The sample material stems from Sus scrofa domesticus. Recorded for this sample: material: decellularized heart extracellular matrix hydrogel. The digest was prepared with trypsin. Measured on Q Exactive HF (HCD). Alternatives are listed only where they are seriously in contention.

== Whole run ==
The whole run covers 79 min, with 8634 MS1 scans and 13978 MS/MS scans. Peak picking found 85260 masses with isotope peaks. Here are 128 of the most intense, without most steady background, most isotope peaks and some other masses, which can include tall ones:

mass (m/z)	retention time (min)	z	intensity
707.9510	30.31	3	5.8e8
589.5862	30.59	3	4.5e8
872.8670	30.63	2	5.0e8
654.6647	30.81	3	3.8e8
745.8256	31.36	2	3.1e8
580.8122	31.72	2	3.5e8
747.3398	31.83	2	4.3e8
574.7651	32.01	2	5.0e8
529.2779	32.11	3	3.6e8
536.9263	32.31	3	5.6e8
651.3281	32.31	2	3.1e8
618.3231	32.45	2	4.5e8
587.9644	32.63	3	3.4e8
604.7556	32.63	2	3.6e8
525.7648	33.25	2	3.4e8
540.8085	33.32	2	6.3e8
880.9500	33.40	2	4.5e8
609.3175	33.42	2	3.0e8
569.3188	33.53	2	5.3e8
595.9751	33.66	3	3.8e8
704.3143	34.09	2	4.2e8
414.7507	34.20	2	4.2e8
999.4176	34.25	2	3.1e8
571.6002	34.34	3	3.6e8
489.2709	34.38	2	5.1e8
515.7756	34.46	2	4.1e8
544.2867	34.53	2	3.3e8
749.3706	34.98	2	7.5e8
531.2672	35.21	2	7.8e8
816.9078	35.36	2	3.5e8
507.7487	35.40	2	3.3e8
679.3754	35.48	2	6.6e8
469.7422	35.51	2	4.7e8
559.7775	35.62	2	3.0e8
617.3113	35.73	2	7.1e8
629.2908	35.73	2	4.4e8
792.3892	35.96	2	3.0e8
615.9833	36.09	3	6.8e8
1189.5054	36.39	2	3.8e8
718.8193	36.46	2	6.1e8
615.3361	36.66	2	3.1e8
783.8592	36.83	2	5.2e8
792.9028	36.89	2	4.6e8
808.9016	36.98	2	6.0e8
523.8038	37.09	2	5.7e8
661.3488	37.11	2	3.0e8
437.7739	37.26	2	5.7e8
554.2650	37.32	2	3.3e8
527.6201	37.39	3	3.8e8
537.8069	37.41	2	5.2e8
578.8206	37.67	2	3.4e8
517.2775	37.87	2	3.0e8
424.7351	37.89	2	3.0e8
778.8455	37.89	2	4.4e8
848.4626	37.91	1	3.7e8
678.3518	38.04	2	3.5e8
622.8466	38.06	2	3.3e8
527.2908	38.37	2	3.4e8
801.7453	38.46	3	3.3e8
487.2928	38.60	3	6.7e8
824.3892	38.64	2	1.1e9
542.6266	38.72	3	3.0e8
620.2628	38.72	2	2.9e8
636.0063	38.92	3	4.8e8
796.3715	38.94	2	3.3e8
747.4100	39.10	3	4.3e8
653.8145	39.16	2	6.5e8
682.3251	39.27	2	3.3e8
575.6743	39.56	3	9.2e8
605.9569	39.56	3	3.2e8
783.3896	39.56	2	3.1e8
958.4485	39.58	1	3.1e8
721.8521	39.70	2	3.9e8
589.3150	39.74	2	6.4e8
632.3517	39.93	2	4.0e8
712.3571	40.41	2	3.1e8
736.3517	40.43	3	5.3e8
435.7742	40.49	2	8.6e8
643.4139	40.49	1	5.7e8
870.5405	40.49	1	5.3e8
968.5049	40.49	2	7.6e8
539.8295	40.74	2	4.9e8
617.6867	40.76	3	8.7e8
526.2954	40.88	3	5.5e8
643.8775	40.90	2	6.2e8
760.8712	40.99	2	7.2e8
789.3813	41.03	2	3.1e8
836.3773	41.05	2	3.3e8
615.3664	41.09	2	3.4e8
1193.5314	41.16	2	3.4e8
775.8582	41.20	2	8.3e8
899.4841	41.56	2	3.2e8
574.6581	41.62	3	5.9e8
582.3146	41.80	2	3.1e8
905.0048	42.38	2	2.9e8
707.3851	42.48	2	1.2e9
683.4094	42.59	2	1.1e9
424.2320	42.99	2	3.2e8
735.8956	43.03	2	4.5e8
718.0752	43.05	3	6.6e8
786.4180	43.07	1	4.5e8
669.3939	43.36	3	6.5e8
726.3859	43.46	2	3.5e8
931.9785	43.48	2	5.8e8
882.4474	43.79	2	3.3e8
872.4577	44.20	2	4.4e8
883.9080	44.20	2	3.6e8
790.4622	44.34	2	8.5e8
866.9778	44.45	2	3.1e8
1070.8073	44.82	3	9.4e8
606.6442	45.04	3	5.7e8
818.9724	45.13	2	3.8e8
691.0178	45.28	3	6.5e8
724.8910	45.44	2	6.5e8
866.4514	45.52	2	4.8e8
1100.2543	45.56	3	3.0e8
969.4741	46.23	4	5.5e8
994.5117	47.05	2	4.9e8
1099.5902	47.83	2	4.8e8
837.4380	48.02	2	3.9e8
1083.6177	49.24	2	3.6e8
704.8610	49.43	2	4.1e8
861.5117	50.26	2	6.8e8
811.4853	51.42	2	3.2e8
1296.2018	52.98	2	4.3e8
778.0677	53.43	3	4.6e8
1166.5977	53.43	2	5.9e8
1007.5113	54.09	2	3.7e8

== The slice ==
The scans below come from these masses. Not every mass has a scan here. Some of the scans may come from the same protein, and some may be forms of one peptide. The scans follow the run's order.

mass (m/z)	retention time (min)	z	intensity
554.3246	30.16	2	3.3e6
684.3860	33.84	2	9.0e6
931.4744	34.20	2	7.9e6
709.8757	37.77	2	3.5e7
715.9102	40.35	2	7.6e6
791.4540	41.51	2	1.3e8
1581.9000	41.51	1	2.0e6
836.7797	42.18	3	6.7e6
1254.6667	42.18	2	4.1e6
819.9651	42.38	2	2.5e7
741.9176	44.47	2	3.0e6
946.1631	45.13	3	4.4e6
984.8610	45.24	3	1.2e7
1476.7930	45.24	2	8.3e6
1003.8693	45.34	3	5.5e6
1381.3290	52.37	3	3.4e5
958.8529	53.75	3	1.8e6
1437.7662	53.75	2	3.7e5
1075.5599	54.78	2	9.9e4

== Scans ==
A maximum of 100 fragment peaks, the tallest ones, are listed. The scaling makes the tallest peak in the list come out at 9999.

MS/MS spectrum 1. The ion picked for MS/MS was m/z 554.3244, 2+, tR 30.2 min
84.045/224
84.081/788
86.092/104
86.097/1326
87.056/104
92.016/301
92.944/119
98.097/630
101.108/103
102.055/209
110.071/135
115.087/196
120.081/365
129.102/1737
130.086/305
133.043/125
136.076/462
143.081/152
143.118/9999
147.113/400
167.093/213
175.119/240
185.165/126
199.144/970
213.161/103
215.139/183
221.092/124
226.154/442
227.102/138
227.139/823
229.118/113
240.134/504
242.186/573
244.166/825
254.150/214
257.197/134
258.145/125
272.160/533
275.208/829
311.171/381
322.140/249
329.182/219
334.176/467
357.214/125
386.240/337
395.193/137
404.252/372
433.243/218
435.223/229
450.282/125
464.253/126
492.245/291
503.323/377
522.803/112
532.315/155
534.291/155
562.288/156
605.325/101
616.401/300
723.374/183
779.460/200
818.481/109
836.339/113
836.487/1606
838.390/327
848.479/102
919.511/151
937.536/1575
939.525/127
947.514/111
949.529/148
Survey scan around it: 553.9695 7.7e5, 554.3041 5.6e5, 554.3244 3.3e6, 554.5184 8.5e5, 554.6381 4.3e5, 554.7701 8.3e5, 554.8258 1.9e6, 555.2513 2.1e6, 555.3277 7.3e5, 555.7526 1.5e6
Matched peaks: nothing assigned
Hits: not identified

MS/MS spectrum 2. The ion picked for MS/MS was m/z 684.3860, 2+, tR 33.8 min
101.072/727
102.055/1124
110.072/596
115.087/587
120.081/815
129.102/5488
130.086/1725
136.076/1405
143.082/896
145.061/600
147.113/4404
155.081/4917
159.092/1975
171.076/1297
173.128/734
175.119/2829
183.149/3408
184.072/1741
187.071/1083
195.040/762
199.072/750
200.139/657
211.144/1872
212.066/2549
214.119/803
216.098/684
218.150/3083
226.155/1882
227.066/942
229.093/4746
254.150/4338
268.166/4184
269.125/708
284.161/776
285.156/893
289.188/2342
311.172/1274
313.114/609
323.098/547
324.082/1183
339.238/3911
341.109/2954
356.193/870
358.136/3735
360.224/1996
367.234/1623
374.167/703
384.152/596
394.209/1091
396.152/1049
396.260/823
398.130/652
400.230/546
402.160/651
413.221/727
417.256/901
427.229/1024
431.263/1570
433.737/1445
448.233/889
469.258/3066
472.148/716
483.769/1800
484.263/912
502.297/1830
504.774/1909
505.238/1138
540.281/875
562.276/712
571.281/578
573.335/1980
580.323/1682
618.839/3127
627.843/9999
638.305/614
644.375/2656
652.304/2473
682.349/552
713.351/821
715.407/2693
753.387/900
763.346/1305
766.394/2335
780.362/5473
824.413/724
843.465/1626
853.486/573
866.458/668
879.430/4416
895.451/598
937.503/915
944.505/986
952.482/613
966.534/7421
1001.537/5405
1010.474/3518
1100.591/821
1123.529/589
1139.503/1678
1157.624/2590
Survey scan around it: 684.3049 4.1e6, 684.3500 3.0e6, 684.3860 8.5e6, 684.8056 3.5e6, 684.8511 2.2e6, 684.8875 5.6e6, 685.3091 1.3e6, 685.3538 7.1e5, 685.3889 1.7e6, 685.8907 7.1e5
Matched peaks:
* 147.11 = y1 +K
* 218.15 = y2 +A
* 289.19 = y3 +A
* 360.22 = y4 +A
* 431.26 = y5 +A
* 502.30 = y6 +A
* 573.34 = y7 +A
* 644.38 = y8 +A
* 715.41 = y9 +A
* 843.47 = y10 +Q
* 944.51 = y11 +T
* 1001.54 = y12 +G
* 1157.62 = y14 +GV
* 627.84 = y15²⁺ +P
* 211.14 = b2 +LP
* 268.17 = b3 +G
* 367.23 = b4 +V
* 937.50 = b11
* 129.10 = y1-H2O
* 130.09 = y1-NH3
* 200.14 = y2-H2O
* 618.84 = y15-H2O²⁺
* 183.15 = a2
* 339.24 = a4
* 214.12 = int. GVG
* 254.15 = int. PGV
* 285.16 = int. AAAA
* 311.17 = int. PGVG
* 540.28 = int. PGVGTQ
* 101.07 = Q immonium
Hits:
1. LPGVGTQAAAAAAAAK (99%)

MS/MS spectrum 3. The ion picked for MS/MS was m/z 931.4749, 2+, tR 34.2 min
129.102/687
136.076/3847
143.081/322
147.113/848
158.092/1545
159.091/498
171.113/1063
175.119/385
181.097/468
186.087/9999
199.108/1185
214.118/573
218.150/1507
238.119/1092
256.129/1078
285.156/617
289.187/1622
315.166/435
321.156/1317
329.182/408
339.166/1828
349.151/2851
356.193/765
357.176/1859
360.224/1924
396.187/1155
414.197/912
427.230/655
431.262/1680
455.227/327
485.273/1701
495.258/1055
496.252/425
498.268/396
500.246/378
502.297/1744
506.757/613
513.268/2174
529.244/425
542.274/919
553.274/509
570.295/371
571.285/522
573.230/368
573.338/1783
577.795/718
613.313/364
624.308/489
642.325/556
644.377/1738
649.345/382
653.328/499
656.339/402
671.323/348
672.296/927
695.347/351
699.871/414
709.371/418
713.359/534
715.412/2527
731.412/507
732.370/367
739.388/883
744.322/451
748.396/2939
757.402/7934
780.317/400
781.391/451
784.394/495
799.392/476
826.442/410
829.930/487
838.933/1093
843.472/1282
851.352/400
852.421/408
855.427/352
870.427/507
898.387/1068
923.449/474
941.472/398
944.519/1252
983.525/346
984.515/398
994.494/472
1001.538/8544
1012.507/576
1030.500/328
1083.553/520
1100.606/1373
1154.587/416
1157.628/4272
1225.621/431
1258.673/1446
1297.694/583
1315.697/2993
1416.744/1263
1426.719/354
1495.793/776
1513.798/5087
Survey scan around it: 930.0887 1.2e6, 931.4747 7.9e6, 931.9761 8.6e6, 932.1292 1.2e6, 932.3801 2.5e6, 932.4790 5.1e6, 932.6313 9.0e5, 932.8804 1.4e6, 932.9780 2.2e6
Matched peaks:
* 147.11 = y1 +K
* 218.15 = y2 +A
* 289.19 = y3 +A
* 360.22 = y4 +A
* 431.26 = y5 +A
* 502.30 = y6 +A
* 573.34 = y7 +A
* 644.38 = y8 +A
* 715.41 = y9 +A
* 843.47 = y10 +Q
* 944.52 = y11 +T
* 1001.54 = y12 +G
* 1100.61 = y13 +V
* 1157.63 = y14 +G
* 1258.67 = y15 +T
* 1315.70 = y16 +G
* 1416.74 = y17 +T
* 1513.80 = y18 +P
* 757.40 = y18²⁺
* 838.93 = y19²⁺ +Y
* 186.09 = b2 +(cam)-AG
* 349.15 = b3 +Y
* 129.10 = y1-H2O
* 485.27 = y6-NH3
* 826.44 = y10-NH3
* 983.53 = y12-H2O
* 984.52 = y12-NH3
* 1297.69 = y16-H2O
* 649.35 = y16-H2O²⁺
* 699.87 = y17-H2O²⁺
* 1495.79 = y18-H2O
* 748.40 = y18-H2O²⁺
* 829.93 = y19-H2O²⁺
* 529.24 = b5-H2O
* 158.09 = a2
* 321.16 = a3
* 143.08 = int. AA
* 171.11 = int. PT-CO
* 181.10 = int. PT-H2O
* 199.11 = int. PT
* 214.12 = int. GVG
* 238.12 = int. PTG-H2O
* 256.13 = int. PTG
* 285.16 = int. AAAA
* 315.17 = int. GTGV
* 357.18 = int. PTGT
* 414.20 = int. PTGTG
* 513.27 = int. PTGTGV
* 136.08 = Y immonium
Hits:
1. (cam)-AGYPTGTGVGTQAAAAAAAAK (70%)

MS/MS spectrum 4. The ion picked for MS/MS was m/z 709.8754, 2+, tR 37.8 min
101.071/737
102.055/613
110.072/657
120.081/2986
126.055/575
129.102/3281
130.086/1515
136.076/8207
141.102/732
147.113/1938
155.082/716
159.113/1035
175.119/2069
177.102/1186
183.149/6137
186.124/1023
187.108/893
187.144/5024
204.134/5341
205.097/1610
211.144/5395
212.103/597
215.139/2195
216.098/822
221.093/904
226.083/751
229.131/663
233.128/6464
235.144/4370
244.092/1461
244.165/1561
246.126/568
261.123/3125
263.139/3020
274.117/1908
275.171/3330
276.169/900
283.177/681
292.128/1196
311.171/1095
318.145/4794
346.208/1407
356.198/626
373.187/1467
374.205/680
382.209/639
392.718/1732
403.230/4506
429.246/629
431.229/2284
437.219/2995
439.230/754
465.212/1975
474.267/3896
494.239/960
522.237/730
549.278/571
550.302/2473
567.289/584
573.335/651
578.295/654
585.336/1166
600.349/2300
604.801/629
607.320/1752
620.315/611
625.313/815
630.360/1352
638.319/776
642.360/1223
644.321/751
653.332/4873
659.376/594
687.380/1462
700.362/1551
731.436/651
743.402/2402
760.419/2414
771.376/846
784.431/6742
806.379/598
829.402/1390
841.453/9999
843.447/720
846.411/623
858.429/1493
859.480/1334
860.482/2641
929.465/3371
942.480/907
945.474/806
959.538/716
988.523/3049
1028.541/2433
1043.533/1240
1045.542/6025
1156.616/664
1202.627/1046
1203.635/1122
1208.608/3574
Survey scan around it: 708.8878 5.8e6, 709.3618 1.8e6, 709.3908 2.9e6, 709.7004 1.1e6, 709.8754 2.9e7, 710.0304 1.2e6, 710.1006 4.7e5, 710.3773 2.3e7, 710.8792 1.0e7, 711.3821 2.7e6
Matched peaks:
* 147.11 = y1 +K
* 204.13 = y2 +G
* 275.17 = y3 +A
* 346.21 = y4 +A
* 403.23 = y5 +G
* 474.27 = y6 +A
* 573.34 = y7 +V
* 630.36 = y8 +G
* 687.38 = y9 +G
* 784.43 = y10 +P
* 392.72 = y10²⁺
* 841.45 = y11 +G
* 988.52 = y12 +F
* 1045.54 = y13 +G
* 1208.61 = y14 +Y
* 604.80 = y14²⁺
* 653.33 = y15²⁺ +P
* 211.14 = b2 +LP
* 374.21 = b3 +Y
* 431.23 = b4 +G
* 578.30 = b5 +F
* 846.41 = b9
* 945.47 = b10 +V
* 129.10 = y1-H2O
* 130.09 = y1-NH3
* 186.12 = y2-H2O
* 187.11 = y2-NH3
* 356.20 = b3-H2O
* 771.38 = b8-H2O
* 183.15 = a2
* 550.30 = a5
* 155.08 = int. GP
* 177.10 = int. GF-CO
* 205.10 = int. GF
* 212.10 = int. GPG
* 221.09 = int. YG
* 233.13 = int. PY-CO
* 261.12 = int. PY
* 311.17 = int. PGGV
* 318.15 = int. PYG
* 382.21 = int. PGGVA
* 439.23 = int. PGGVAG
* 465.21 = int. PYGF
* 522.24 = int. PYGFG
* 120.08 = F immonium
* 136.08 = Y immonium
Hits:
1. LPYGFGPGGVAGAAGK (99%)

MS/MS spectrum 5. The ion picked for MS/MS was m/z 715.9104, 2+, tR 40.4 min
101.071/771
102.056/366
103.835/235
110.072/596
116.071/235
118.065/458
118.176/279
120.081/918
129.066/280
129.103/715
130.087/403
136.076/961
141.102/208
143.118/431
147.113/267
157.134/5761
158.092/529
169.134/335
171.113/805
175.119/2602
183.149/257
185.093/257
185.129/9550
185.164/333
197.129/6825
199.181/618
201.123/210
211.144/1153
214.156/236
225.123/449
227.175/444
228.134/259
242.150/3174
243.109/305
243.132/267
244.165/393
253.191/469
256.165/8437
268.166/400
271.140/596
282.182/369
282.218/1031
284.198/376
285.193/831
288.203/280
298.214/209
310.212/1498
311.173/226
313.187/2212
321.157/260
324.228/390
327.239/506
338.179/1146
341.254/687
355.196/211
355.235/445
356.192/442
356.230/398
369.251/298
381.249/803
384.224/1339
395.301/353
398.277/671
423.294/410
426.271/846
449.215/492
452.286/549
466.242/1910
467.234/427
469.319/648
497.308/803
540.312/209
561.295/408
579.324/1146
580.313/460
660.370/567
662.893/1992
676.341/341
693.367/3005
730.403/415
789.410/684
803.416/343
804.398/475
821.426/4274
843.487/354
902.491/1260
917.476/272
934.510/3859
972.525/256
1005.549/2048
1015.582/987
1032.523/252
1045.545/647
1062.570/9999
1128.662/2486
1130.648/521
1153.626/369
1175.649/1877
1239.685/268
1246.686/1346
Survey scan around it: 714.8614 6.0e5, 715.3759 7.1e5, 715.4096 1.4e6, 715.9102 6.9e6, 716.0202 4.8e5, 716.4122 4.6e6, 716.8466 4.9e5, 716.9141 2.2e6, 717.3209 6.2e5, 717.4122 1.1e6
Matched peaks:
* 175.12 = y1 +R
* 338.18 = y2 +Y
* 466.24 = y3 +Q
* 579.32 = y4 +I
* 693.37 = y5 +N
* 821.43 = y6 +Q
* 934.51 = y7 +L
* 1005.55 = y8 +A
* 1062.57 = y9 +G
* 1175.65 = y10 +L
* 1246.69 = y11 +A
* 185.13 = b2 +AL
* 256.17 = b3 +A
* 369.25 = b4 +L
* 426.27 = b5 +G
* 497.31 = b6 +A
* 158.09 = y1-NH3
* 321.16 = y2-NH3
* 449.22 = y3-NH3
* 676.34 = y5-NH3
* 804.40 = y6-NH3
* 917.48 = y7-NH3
* 1045.55 = y9-NH3
* 157.13 = a2
* 341.25 = a4
* 398.28 = a5
* 129.07 = int. GA
* 143.12 = int. LG-CO
* 171.11 = int. LG
* 214.16 = int. LQ-CO
* 228.13 = int. NI
* 242.15 = int. LQ
* 243.11 = int. QN
* 298.21 = int. LAL
* 313.19 = int. ALQ
* 355.24 = int. LALG
* 356.19 = int. LQN
* 101.07 = Q immonium
* 136.08 = Y immonium
Hits:
1. ALALGALQNIQYR (99%)

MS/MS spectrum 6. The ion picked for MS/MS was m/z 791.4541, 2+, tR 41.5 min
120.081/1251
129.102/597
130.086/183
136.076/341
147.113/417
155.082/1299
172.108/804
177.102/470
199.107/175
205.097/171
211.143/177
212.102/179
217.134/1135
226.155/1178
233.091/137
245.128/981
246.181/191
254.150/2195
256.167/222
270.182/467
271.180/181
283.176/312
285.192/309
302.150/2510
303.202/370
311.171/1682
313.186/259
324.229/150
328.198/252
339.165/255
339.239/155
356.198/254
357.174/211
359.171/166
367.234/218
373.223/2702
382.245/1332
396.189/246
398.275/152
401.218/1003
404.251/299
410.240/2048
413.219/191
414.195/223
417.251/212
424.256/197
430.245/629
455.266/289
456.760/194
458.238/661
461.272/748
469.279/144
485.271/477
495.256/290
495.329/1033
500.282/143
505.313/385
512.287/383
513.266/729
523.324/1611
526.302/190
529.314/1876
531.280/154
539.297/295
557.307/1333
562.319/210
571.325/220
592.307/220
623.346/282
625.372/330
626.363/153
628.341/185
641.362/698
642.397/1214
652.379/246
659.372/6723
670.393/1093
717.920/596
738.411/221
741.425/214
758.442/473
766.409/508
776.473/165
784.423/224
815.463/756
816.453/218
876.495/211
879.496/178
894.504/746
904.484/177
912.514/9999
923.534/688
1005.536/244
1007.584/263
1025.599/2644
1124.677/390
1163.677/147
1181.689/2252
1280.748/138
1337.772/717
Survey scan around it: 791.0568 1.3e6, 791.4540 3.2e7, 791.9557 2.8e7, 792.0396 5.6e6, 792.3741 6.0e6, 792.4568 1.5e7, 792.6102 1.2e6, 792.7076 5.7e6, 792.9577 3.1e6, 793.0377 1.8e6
Matched peaks:
* 147.11 = y1 +K
* 246.18 = y2 +V
* 303.20 = y3 +G
* 404.25 = y4 +T
* 461.27 = y5 +G
* 562.32 = y6 +T
* 659.37 = y7 +P
* 758.44 = y8 +V
* 815.46 = y9 +G
* 912.51 = y10 +P
* 456.76 = y10²⁺
* 1025.60 = y11 +L
* 1124.68 = y12 +V
* 1181.69 = y13 +G
* 1280.75 = y14 +V
* 1337.77 = y15 +G
* 717.92 = y16²⁺ +P
* 245.13 = b2 +FP
* 302.15 = b3 +G
* 401.22 = b4 +V
* 458.24 = b5 +G
* 557.31 = b6 +V
* 670.39 = b7 +L
* 923.53 = b10 +PGV
* 129.10 = y1-H2O
* 130.09 = y1-NH3
* 285.19 = y3-H2O
* 641.36 = y7-H2O
* 894.50 = y10-H2O
* 1007.58 = y11-H2O
* 1163.68 = y13-H2O
* 539.30 = b6-H2O
* 652.38 = b7-H2O
* 217.13 = a2
* 373.22 = a4
* 430.25 = a5
* 529.31 = a6
* 642.40 = a7
* 155.08 = int. PG
* 199.11 = int. PT
* 211.14 = int. LP
* 254.15 = int. PGV
* 256.17 = int. VGV
* 270.18 = int. GVL
* 311.17 = int. PGVG
* 313.19 = int. GVGV
* 357.17 = int. PTGT
* 367.23 = int. GVLP
* 410.24 = int. PGVGV
* 414.20 = int. PTGTG
* 513.27 = int. PTGTGV
* 523.32 = int. PGVGVL
* 120.08 = F immonium
Hits:
1. FPGVGVLPGVPTGTGVK (99%)

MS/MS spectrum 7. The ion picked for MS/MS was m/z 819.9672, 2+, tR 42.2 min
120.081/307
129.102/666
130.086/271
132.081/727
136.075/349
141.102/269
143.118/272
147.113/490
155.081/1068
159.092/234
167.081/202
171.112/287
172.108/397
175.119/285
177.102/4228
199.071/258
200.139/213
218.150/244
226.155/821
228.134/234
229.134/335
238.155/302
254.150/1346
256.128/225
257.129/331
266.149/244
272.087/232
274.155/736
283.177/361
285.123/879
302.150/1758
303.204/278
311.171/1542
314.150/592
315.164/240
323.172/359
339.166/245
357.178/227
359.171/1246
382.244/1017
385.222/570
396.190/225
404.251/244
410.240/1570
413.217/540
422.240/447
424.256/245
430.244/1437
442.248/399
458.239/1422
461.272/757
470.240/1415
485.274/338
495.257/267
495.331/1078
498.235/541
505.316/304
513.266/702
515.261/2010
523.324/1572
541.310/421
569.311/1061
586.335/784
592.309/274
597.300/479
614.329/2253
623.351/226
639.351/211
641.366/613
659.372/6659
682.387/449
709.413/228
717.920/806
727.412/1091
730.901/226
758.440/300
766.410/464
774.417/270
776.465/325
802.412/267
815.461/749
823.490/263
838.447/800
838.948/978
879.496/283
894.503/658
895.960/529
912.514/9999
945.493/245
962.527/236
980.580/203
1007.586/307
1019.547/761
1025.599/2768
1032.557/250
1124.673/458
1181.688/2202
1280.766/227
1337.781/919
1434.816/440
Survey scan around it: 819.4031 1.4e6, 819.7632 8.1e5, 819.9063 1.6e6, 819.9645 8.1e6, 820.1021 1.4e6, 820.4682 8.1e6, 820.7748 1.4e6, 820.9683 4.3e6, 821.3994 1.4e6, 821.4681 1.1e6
Against scan 6, this peptide measures about 57.03 Da heavier. Recurring here: that scan's y9, y10, y11, y12, y13, y14, y15 and y16²⁺. Moved by the same mass: scan 6's b2 to 302.15, b3 to 359.17, b4 to 458.24, b5 to 515.26, b6 to 614.33.
Matched peaks:
* 147.11 = y1 +K
* 303.20 = y3 +GV
* 404.25 = y4 +T
* 461.27 = y5 +G
* 659.37 = y7 +PT
* 758.44 = y8 +V
* 815.46 = y9 +G
* 912.51 = y10 +P
* 1025.60 = y11 +L
* 1124.67 = y12 +V
* 1181.69 = y13 +G
* 1280.77 = y14 +V
* 1337.78 = y15 +G
* 717.92 = y16²⁺ +P
* 302.15 = b2 +(cam)-FP
* 359.17 = b3 +G
* 458.24 = b4 +V
* 515.26 = b5 +G
* 614.33 = b6 +V
* 727.41 = b7 +L
* 129.10 = y1-H2O
* 130.09 = y1-NH3
* 641.37 = y7-H2O
* 894.50 = y10-H2O
* 1007.59 = y11-H2O
* 177.10 = a1
* 274.16 = a2
* 430.24 = a4
* 586.34 = a6
* 155.08 = int. PG
* 254.15 = int. PGV
* 256.13 = int. PTG
* 311.17 = int. PGVG
* 315.16 = int. GTGV
* 357.18 = int. PTGT
* 410.24 = int. PGVGV
* 513.27 = int. PTGTGV
* 523.32 = int. PGVGVL
* 120.08 = F immonium
Hits:
1. (cam)-FPGVGVLPGVPTGTGVK (80%)

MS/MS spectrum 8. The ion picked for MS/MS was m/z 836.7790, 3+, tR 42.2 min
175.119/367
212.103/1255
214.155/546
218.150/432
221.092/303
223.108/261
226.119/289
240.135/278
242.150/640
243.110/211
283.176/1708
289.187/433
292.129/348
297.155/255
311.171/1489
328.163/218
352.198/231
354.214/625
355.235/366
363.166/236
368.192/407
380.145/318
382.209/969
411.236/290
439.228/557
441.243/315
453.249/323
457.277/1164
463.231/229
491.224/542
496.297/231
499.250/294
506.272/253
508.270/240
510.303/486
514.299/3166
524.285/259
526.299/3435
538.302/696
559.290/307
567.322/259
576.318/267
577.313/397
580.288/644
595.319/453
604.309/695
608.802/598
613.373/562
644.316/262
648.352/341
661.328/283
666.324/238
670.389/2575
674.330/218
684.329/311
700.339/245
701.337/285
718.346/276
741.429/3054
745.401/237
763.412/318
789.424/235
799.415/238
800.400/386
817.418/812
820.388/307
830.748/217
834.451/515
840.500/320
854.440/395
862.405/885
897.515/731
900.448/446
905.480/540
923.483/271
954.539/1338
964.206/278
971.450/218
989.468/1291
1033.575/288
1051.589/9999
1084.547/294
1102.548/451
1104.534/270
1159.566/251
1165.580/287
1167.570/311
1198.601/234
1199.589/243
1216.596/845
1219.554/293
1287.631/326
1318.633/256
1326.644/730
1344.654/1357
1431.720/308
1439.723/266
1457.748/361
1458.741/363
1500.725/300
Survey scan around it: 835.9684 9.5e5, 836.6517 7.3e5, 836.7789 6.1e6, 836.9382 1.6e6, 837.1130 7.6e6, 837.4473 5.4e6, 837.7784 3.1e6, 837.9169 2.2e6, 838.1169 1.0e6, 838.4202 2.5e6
Matched peaks:
* 218.15 = y2 +AK
* 289.19 = y3 +A
* 457.28 = y5 +PA
* 514.30 = y6 +G
* 613.37 = y7 +V
* 670.39 = y8 +G
* 741.43 = y9 +A
* 840.50 = y10 +V
* 897.52 = y11 +G
* 954.54 = y12 +G
* 1051.59 = y13 +P
* 526.30 = y13²⁺
* 763.41 = y29³⁺
* 221.09 = b2 +YG
* 292.13 = b3 +A
* 363.17 = b4 +A
* 491.22 = b6 +GA
* 604.31 = b7 +L
* 661.33 = b8 +G
* 718.35 = b9 +G
* 817.42 = b10 +V
* 989.47 = b12 +GD
* 1102.55 = b13 +L
* 1159.57 = b14 +G
* 1216.60 = b15 +G
* 1287.63 = b16 +A
* 1344.65 = b17 +G
* 1457.75 = b18 +I
* 700.34 = b9-H2O
* 799.42 = b10-H2O
* 971.45 = b12-H2O
* 1084.55 = b13-H2O
* 1326.64 = b17-H2O
* 1439.72 = b18-H2O
* 463.23 = a6
* 576.32 = a7
* 789.42 = a10
* 212.10 = int. PGG
* 226.12 = int. GPA
* 240.14 = int. PAA
* 242.15 = int. GAL
* 243.11 = int. GGAG
* 297.16 = int. GPAA
* 311.17 = int. PGGV
* 382.21 = int. PGGVA
* 439.23 = int. PGGVAG
* 1458.74 = b18 M+1
Hits:
1. YGAAGALGGVGDLGGAGIPGGVAGVGPAAAK (99%)

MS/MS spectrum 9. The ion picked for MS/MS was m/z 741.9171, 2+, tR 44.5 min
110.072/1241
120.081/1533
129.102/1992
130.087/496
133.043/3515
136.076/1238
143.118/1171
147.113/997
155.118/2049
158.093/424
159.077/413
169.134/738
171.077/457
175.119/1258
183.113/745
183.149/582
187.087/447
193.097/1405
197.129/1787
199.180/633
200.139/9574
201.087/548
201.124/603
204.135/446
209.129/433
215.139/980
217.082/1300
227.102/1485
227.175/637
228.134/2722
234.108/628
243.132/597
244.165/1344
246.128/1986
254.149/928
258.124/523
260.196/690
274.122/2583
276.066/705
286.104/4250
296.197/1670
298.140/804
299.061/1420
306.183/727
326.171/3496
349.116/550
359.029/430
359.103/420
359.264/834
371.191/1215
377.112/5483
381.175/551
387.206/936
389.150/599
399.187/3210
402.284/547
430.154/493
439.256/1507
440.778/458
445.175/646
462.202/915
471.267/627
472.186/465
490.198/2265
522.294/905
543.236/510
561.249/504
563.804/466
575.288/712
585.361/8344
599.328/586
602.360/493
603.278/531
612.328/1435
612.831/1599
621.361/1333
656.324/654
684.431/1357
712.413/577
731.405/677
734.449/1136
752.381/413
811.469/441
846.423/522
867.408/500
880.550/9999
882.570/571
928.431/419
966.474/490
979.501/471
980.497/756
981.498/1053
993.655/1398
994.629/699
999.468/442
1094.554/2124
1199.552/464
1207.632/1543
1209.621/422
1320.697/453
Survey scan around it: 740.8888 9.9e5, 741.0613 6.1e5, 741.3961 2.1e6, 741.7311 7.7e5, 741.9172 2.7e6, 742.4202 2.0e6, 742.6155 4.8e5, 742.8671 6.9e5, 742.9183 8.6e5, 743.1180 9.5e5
Matched peaks:
* 147.11 = y1 +K
* 260.20 = y2 +L
* 359.26 = y3 +V
* 585.36 = y5 +PE
* 684.43 = y6 +V
* 880.55 = y8 +PV
* 440.78 = y8²⁺
* 217.08 = b2 +TD
* 377.11 = b3 +C(cam)
* 490.20 = b4 +L
* 603.28 = b5 +L
* 129.10 = y1-H2O
* 130.09 = y1-NH3
* 359.10 = b3-H2O
* 472.19 = b4-H2O
* 349.12 = a3
* 462.20 = a4
* 575.29 = a5
* 296.20 = int. PVV
* 326.17 = int. VPE
* 387.21 = int. C(cam)LL
* 389.15 = int. DC(cam)L
* 439.26 = int. PEVL
* 522.29 = int. PVVPE
* 621.36 = int. PVVPEV
* 133.04 = C(cam) immonium
Hits:
1. TDC(cam)LLPVVPEVLK (99%)

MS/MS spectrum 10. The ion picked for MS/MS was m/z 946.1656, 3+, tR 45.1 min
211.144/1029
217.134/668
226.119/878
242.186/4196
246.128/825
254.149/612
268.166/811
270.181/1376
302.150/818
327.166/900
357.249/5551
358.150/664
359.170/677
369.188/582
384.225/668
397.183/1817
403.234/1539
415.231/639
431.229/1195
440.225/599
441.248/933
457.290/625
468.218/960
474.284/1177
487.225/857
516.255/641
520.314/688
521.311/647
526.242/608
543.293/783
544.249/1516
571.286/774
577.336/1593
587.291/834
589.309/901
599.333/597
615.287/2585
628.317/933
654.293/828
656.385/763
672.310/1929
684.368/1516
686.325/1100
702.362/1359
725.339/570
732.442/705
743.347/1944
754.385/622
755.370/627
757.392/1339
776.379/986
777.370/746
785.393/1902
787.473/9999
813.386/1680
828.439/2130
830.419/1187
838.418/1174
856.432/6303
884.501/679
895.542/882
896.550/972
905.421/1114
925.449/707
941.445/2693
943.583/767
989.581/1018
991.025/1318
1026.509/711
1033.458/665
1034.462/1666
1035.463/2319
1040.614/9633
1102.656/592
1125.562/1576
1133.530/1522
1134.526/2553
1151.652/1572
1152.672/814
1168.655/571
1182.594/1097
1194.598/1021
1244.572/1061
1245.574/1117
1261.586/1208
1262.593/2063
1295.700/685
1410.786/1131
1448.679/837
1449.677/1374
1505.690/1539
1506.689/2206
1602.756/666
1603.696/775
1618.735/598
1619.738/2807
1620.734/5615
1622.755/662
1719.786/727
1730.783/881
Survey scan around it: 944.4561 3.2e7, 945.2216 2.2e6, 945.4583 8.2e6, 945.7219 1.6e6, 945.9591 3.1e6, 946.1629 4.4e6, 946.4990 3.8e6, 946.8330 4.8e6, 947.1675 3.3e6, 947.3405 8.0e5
Matched peaks:
* 357.25 = y3 +PIK
* 520.31 = y4 +Y
* 577.34 = y5 +G
* 787.47 = y7 +PL
* 1040.61 = y10 +PGV
* 1410.79 = y14
* 991.03 = y20²⁺
* 226.12 = b3 +APG
* 397.18 = b6 +GGG
* 468.22 = b7 +A
* 615.29 = b8 +F
* 686.33 = b9 +A
* 743.35 = b10 +G
* 856.43 = b11 +I
* 1026.51 = b13 +P(ox)G
* 1125.56 = b14 +V
* 1182.59 = b15 +G
* 242.19 = y2-H2O
* 1151.65 = y11-NH3
* 725.34 = b10-H2O
* 838.42 = b11-H2O
* 369.19 = a6
* 440.23 = a7
* 587.29 = a8
* 828.44 = a11
* 254.15 = int. VGP
* 268.17 = int. PLG
* 302.15 = int. GPF
* 327.17 = int. P(ox)GVG
* 359.17 = int. GPFG
* 431.23 = int. PLGY
* 521.31 = int. PGVPLG
* 571.29 = int. P(ox)GVGPF
Hits:
1. APGGGGAFAGIP(ox)GVGPFGGQQPGVPLGYPIK (70%)

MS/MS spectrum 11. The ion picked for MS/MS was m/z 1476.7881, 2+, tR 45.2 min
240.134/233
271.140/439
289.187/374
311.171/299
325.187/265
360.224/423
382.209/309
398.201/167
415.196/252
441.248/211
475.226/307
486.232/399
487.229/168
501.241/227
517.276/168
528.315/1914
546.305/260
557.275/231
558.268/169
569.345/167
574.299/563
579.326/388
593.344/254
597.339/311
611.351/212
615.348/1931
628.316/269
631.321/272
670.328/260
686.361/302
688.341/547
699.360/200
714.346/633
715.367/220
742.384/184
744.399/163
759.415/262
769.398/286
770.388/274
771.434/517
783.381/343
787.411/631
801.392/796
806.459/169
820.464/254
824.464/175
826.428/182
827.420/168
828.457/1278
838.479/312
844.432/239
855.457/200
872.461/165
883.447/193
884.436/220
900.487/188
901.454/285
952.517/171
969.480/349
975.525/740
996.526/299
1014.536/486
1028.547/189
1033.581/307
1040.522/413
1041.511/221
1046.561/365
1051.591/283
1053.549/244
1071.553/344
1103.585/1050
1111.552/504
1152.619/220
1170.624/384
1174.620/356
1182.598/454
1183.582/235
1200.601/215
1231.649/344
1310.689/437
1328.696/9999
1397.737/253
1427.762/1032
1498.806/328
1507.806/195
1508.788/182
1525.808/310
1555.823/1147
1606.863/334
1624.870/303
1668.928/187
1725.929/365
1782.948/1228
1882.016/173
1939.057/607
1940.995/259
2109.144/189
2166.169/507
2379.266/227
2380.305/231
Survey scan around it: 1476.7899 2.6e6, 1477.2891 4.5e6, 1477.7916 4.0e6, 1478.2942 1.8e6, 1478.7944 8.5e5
Matched peaks:
* 289.19 = y3 +AAK
* 360.22 = y4 +A
* 528.32 = y6 +PA
* 615.35 = y7 +S
* 771.43 = y9 +GV
* 828.46 = y10 +G
* 975.53 = y11 +F
* 1046.56 = y12 +A
* 1103.59 = y13 +G
* 1174.62 = y14 +A
* 1231.65 = y15 +G
* 1328.70 = y16 +P
* 1427.76 = y17 +V
* 1498.81 = y18 +A
* 1555.82 = y19 +G
* 1725.93 = y21 +GL
* 1782.95 = y22 +G
* 1882.02 = y23 +V
* 1939.06 = y24 +G
* 2109.14 = y26 +GL
* 2166.17 = y27 +G
* 2379.27 = y30 +GGV
* 271.14 = b3 +AAQ
* 475.23 = b5 +FG
* 574.30 = b6 +V
* 631.32 = b7 +G
* 688.34 = b8 +G
* 787.41 = b9 +V
* 844.43 = b10 +G
* 901.45 = b11 +G
* 1014.54 = b12 +L
* 1071.55 = b13 +G
* 1170.62 = b14 +V
* 1525.81 = b19
* 1624.87 = b20 +V
* 597.34 = y7-H2O
* 1028.55 = y12-H2O
* 1310.69 = y16-H2O
* 557.28 = b6-NH3
* 670.33 = b8-H2O
* 769.40 = b9-H2O
* 770.39 = b9-NH3
* 826.43 = b10-H2O
* 883.45 = b11-H2O
* 884.44 = b11-NH3
* 996.53 = b12-H2O
* 1053.55 = b13-H2O
* 1152.62 = b14-H2O
* 1507.81 = b19-H2O
* 1508.79 = b19-NH3
* 1606.86 = b20-H2O
* 546.31 = a6
* 759.42 = a9
* 240.13 = int. PAA
* 311.17 = int. PAAA
* 325.19 = int. GAVP
* 382.21 = int. PAAAA
Hits:
1. AAQFGVGGVGGLGVGGLGAVPGAGAFGGVSPAAAAK (99%)

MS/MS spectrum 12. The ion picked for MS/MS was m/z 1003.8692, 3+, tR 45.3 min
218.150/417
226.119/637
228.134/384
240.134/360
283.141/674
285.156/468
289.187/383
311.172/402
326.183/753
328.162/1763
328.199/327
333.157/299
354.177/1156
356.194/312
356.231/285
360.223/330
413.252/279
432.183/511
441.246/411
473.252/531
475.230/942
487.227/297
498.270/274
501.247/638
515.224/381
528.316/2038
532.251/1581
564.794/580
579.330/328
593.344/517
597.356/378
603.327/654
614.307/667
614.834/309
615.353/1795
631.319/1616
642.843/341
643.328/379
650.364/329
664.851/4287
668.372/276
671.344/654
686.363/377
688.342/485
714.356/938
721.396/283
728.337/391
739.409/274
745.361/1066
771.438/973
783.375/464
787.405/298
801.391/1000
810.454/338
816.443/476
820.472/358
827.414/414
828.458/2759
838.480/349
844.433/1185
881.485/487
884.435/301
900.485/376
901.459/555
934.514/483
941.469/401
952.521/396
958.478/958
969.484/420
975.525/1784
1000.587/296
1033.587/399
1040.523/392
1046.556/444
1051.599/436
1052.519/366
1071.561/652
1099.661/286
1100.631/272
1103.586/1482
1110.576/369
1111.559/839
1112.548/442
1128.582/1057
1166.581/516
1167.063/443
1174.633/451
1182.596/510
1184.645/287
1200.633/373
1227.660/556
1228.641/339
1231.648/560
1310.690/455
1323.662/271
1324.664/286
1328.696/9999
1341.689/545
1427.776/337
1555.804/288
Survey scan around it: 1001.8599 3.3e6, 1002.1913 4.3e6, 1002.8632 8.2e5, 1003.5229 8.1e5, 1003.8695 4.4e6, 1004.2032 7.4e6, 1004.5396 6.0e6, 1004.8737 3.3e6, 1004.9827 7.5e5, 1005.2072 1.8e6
Relative to scan 11, the neutral mass is about 57.02 Da heavier. Recurring here: scan 11's y10, y11, y12, y13, y14, y15, y16 and y17. Shifted by that mass: scan 11's b3 to 328.16, b5 to 532.25, b6 to 631.32, b7 to 688.34, b8 to 745.36.
Matched peaks:
* 218.15 = y2 +AK
* 289.19 = y3 +A
* 360.22 = y4 +A
* 528.32 = y6 +PA
* 615.35 = y7 +S
* 771.44 = y9 +GV
* 828.46 = y10 +G
* 975.53 = y11 +F
* 1046.56 = y12 +A
* 1103.59 = y13 +G
* 1174.63 = y14 +A
* 1231.65 = y15 +G
* 1328.70 = y16 +P
* 664.85 = y16²⁺
* 1427.78 = y17 +V
* 328.16 = b3 +(cam)-AAQ
* 475.23 = b4 +F
* 532.25 = b5 +G
* 631.32 = b6 +V
* 688.34 = b7 +G
* 745.36 = b8 +G
* 844.43 = b9 +V
* 901.46 = b10 +G
* 958.48 = b11 +G
* 1071.56 = b12 +L
* 1128.58 = b13 +G
* 1227.66 = b14 +V
* 1341.69 = b16 +GG
* 810.45 = y10-H2O
* 1310.69 = y16-H2O
* 515.22 = b5-NH3
* 728.34 = b8-NH3
* 827.41 = b9-NH3
* 884.44 = b10-NH3
* 1110.58 = b13-H2O
* 1111.56 = b13-NH3
* 1324.66 = b16-NH3
* 603.33 = a6
* 816.44 = a9
* 226.12 = int. PGA
* 228.13 = int. GGL
* 240.13 = int. PAA
* 283.14 = int. PGAG
* 285.16 = int. GGLG
* 311.17 = int. PAAA
* 333.16 = int. QFG
* 354.18 = int. PGAGA
* 501.25 = int. PGAGAF
Hits:
1. (cam)-AAQFGVGGVGGLGVGGLGAVPGAGAFGGVSPAAAAK (70%)

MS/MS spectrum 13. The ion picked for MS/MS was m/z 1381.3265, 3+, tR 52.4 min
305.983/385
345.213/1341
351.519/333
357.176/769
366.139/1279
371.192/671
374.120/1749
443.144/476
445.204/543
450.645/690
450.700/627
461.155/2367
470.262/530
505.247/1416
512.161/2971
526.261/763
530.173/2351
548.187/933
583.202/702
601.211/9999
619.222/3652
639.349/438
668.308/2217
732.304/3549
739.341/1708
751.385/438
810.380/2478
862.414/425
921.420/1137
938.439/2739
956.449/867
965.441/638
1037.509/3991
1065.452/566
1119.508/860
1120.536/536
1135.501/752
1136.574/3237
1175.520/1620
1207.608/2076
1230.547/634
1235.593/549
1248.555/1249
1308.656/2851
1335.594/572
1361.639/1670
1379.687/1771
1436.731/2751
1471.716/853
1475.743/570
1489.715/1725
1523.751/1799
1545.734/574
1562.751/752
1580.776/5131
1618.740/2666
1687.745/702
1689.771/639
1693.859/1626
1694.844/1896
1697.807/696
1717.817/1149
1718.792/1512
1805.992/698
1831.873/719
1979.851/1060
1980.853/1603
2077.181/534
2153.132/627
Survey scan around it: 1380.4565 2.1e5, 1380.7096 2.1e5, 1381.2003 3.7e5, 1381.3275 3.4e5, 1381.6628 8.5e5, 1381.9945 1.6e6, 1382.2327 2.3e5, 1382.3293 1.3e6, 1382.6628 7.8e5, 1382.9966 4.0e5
Matched peaks:
* 345.21 = y3 +TPK
* 505.25 = y4 +C(cam)
* 668.31 = y5 +Y
* 739.34 = y6 +A
* 810.38 = y7 +A
* 938.44 = y8 +Q
* 1037.51 = y9 +V
* 1136.57 = y10 +V
* 1207.61 = y11 +A
* 1308.66 = y12 +T
* 1379.69 = y13 +A
* 1436.73 = y14 +G
* 1523.75 = y15 +S
* 1580.78 = y16 +G
* 1693.86 = y17 +I
* 374.12 = b3 +(ac)-SED
* 461.16 = b4 +S
* 548.19 = b5 +S
* 619.22 = b6 +A
* 732.30 = b7 +L
* 1687.75 = b15
* 1979.85 = b17 +YE
* 1175.52 = b20²⁺ +LQE
* 921.42 = y8-NH3
* 1562.75 = y16-H2O
* 443.14 = b4-H2O
* 530.17 = b5-H2O
* 601.21 = b6-H2O
* 357.18 = int. QEV
* 371.19 = int. ELQ
* 470.26 = int. LQEV
* 1980.85 = b17 M+1
Hits:
1. (ac)-SEDSSALPWSINKDDYELQEVIGSGATAVVQAAYC(cam)TPK (99%)

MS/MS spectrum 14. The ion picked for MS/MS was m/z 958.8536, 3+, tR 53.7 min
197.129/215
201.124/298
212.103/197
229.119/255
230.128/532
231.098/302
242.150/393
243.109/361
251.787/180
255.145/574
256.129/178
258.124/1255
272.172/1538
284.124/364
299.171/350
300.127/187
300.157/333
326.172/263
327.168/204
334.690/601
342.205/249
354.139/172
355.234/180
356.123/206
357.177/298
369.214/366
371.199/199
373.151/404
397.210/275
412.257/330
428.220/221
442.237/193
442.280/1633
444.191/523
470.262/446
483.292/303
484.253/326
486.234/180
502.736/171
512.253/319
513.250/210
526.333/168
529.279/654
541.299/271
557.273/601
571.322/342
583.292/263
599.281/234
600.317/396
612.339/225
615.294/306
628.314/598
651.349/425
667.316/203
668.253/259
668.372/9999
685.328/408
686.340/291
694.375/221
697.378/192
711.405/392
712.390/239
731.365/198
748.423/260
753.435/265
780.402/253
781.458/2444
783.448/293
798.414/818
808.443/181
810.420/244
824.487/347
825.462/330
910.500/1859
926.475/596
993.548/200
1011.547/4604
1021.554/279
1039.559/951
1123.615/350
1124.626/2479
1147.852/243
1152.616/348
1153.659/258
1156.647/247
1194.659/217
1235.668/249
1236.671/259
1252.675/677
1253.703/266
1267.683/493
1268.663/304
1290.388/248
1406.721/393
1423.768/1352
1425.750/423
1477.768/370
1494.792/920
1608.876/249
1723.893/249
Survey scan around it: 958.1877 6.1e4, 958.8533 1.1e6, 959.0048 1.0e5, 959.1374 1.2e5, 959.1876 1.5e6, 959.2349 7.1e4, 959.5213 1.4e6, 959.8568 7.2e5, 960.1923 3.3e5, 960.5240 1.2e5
Matched peaks:
* 272.17 = y2 +PR
* 442.28 = y4 +GL
* 571.32 = y5 +E
* 668.37 = y6 +P
* 334.69 = y6²⁺
* 781.46 = y7 +I
* 910.50 = y8 +E
* 1011.55 = y9 +T
* 1124.63 = y10 +L
* 1423.77 = y13 +GNQ
* 712.39 = y13²⁺
* 1494.79 = y14 +A
* 258.12 = b2 +AW
* 444.19 = b4 +AD
* 557.27 = b5 +L
* 628.31 = b6 +A
* 685.33 = b7 +G
* 798.41 = b8 +L
* 926.48 = b9 +Q
* 1039.56 = b10 +L
* 1267.68 = b12 +LD
* 255.15 = y2-NH3
* 651.35 = y6-NH3
* 326.17 = y6-NH3²⁺
* 993.55 = y9-H2O
* 1235.67 = y11-NH3
* 1406.72 = y13-NH3
* 1477.77 = y14-NH3
* 667.32 = b7-H2O
* 780.40 = b8-H2O
* 1021.55 = b10-H2O
* 230.13 = a2
* 529.28 = a5
* 600.32 = a6
* 201.12 = int. DL-CO
* 229.12 = int. DL
* 231.10 = int. TE
* 242.15 = int. LQ
* 243.11 = int. NQ
* 284.12 = int. PEG
* 299.17 = int. GLQ
* 300.16 = int. ADL
* 342.21 = int. LLD
* 355.23 = int. LQL
* 357.18 = int. DLAG
* 373.15 = int. WAD
* 397.21 = int. IPEG
* 412.26 = int. GLQL
* 470.26 = int. QLLD
* 486.23 = int. WADL
* 1236.67 = y11-NH3 M+1
Hits:
1. AWADLAGLQLLDIAGNQLTEIPEGLPR (98%)

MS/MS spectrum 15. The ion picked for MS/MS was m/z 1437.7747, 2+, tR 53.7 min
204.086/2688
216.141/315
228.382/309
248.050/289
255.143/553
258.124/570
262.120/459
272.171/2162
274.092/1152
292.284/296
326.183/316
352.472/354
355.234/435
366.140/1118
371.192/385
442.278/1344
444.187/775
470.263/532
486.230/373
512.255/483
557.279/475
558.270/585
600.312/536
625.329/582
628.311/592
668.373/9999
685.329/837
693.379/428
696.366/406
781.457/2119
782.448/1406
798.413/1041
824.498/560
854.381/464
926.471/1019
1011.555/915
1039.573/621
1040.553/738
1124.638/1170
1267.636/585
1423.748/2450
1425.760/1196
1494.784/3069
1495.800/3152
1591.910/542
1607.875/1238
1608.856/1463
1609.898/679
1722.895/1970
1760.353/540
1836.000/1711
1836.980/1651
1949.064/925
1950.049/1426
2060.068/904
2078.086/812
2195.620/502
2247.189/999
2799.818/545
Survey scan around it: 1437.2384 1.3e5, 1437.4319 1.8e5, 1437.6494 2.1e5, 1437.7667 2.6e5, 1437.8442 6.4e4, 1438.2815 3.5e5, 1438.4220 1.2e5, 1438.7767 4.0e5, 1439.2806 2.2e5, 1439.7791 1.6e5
The same neutral mass as scan 14, at another charge and at about the same time. Shared peaks include scan 14's y2, y4, y6, y7, y9, y10, y13 and y14.
Matched peaks:
* 272.17 = y2 +PR
* 442.28 = y4 +GL
* 668.37 = y6 +PE
* 781.46 = y7 +I
* 1011.56 = y9 +TE
* 1124.64 = y10 +L
* 1423.75 = y13 +GNQ
* 1494.78 = y14 +A
* 1607.88 = y15 +I
* 1722.90 = y16 +D
* 1836.00 = y17 +L
* 1949.06 = y18 +L
* 258.12 = b2 +AW
* 444.19 = b4 +AD
* 557.28 = b5 +L
* 628.31 = b6 +A
* 685.33 = b7 +G
* 798.41 = b8 +L
* 926.47 = b9 +Q
* 1039.57 = b10 +L
* 255.14 = y2-NH3
* 2060.07 = y19-NH3
* 600.31 = a6
* 355.23 = int. LQL
* 371.19 = int. ADLA
* 470.26 = int. QLLD
* 1495.80 = y14 M+1
Hits:
1. AWADLAGLQLLDIAGNQLTEIPEGLPR (99%)

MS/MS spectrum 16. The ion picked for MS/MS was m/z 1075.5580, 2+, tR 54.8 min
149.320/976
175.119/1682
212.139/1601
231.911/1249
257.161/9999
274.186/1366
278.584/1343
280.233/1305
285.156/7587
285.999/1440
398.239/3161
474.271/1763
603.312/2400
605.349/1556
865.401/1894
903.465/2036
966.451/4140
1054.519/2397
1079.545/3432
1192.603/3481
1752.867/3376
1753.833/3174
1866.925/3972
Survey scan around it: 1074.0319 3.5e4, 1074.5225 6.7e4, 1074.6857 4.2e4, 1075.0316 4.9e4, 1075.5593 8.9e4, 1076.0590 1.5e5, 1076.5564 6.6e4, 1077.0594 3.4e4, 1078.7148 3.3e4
Matched peaks: nothing assigned
Hits: not identified

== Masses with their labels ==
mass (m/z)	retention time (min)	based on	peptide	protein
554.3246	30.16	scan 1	unknown	-
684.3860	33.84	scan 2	LPGVGTQAAAAAAAAK	a variant or close relative of Elastin (A0A480N1Y7)
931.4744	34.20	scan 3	(cam)-AGYPTGTGVGTQAAAAAAAAK (uncertain)	Elastin (A0A480N1Y7), if the peptide is right
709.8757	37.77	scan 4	LPYGFGPGGVAGAAGK	Elastin (A0A480N1Y7)
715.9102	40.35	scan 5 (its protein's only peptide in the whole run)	ALALGALQNIQYR	COL12A1 (rests on one peptide)
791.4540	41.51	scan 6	FPGVGVLPGVPTGTGVK	Elastin (A0A480N1Y7)
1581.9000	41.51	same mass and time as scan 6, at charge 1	FPGVGVLPGVPTGTGVK	Elastin (A0A480N1Y7)
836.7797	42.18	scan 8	YGAAGALGGVGDLGGAGIPGGVAGVGPAAAK	Elastin (A0A480N1Y7)
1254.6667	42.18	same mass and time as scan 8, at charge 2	YGAAGALGGVGDLGGAGIPGGVAGVGPAAAK	Elastin (A0A480N1Y7)
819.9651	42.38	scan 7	(cam)-FPGVGVLPGVPTGTGVK (uncertain)	Elastin (A0A480N1Y7), if the peptide is right
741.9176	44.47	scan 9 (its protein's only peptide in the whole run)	TDC(cam)LLPVVPEVLK	Complement component C6 (A0A8D1SWI7) (rests on one peptide)
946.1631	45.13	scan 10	APGGGGAFAGIP(ox)GVGPFGGQQPGVPLGYPIK (uncertain)	Elastin (A0A480N1Y7), if the peptide is right
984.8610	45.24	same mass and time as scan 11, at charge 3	AAQFGVGGVGGLGVGGLGAVPGAGAFGGVSPAAAAK	Elastin (A0A480N1Y7)
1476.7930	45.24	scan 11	AAQFGVGGVGGLGVGGLGAVPGAGAFGGVSPAAAAK	Elastin (A0A480N1Y7)
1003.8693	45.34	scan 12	(cam)-AAQFGVGGVGGLGVGGLGAVPGAGAFGGVSPAAAAK (uncertain)	Elastin (A0A480N1Y7), if the peptide is right
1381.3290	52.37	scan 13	(ac)-SEDSSALPWSINKDDYELQEVIGSGATAVVQAAYC(cam)TPK	OXSR1
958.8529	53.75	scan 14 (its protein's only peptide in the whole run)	AWADLAGLQLLDIAGNQLTEIPEGLPR	PODN (rests on one peptide)
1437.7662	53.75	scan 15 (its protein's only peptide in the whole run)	AWADLAGLQLLDIAGNQLTEIPEGLPR	PODN (rests on one peptide)
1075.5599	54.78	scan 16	unknown	-

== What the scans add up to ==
- Scans 2, 4, 6, 8 and 11: 5 peptides of Elastin (A0A480N1Y7) or of its close relatives. Scans 3, 7, 10 and 12 may belong here too.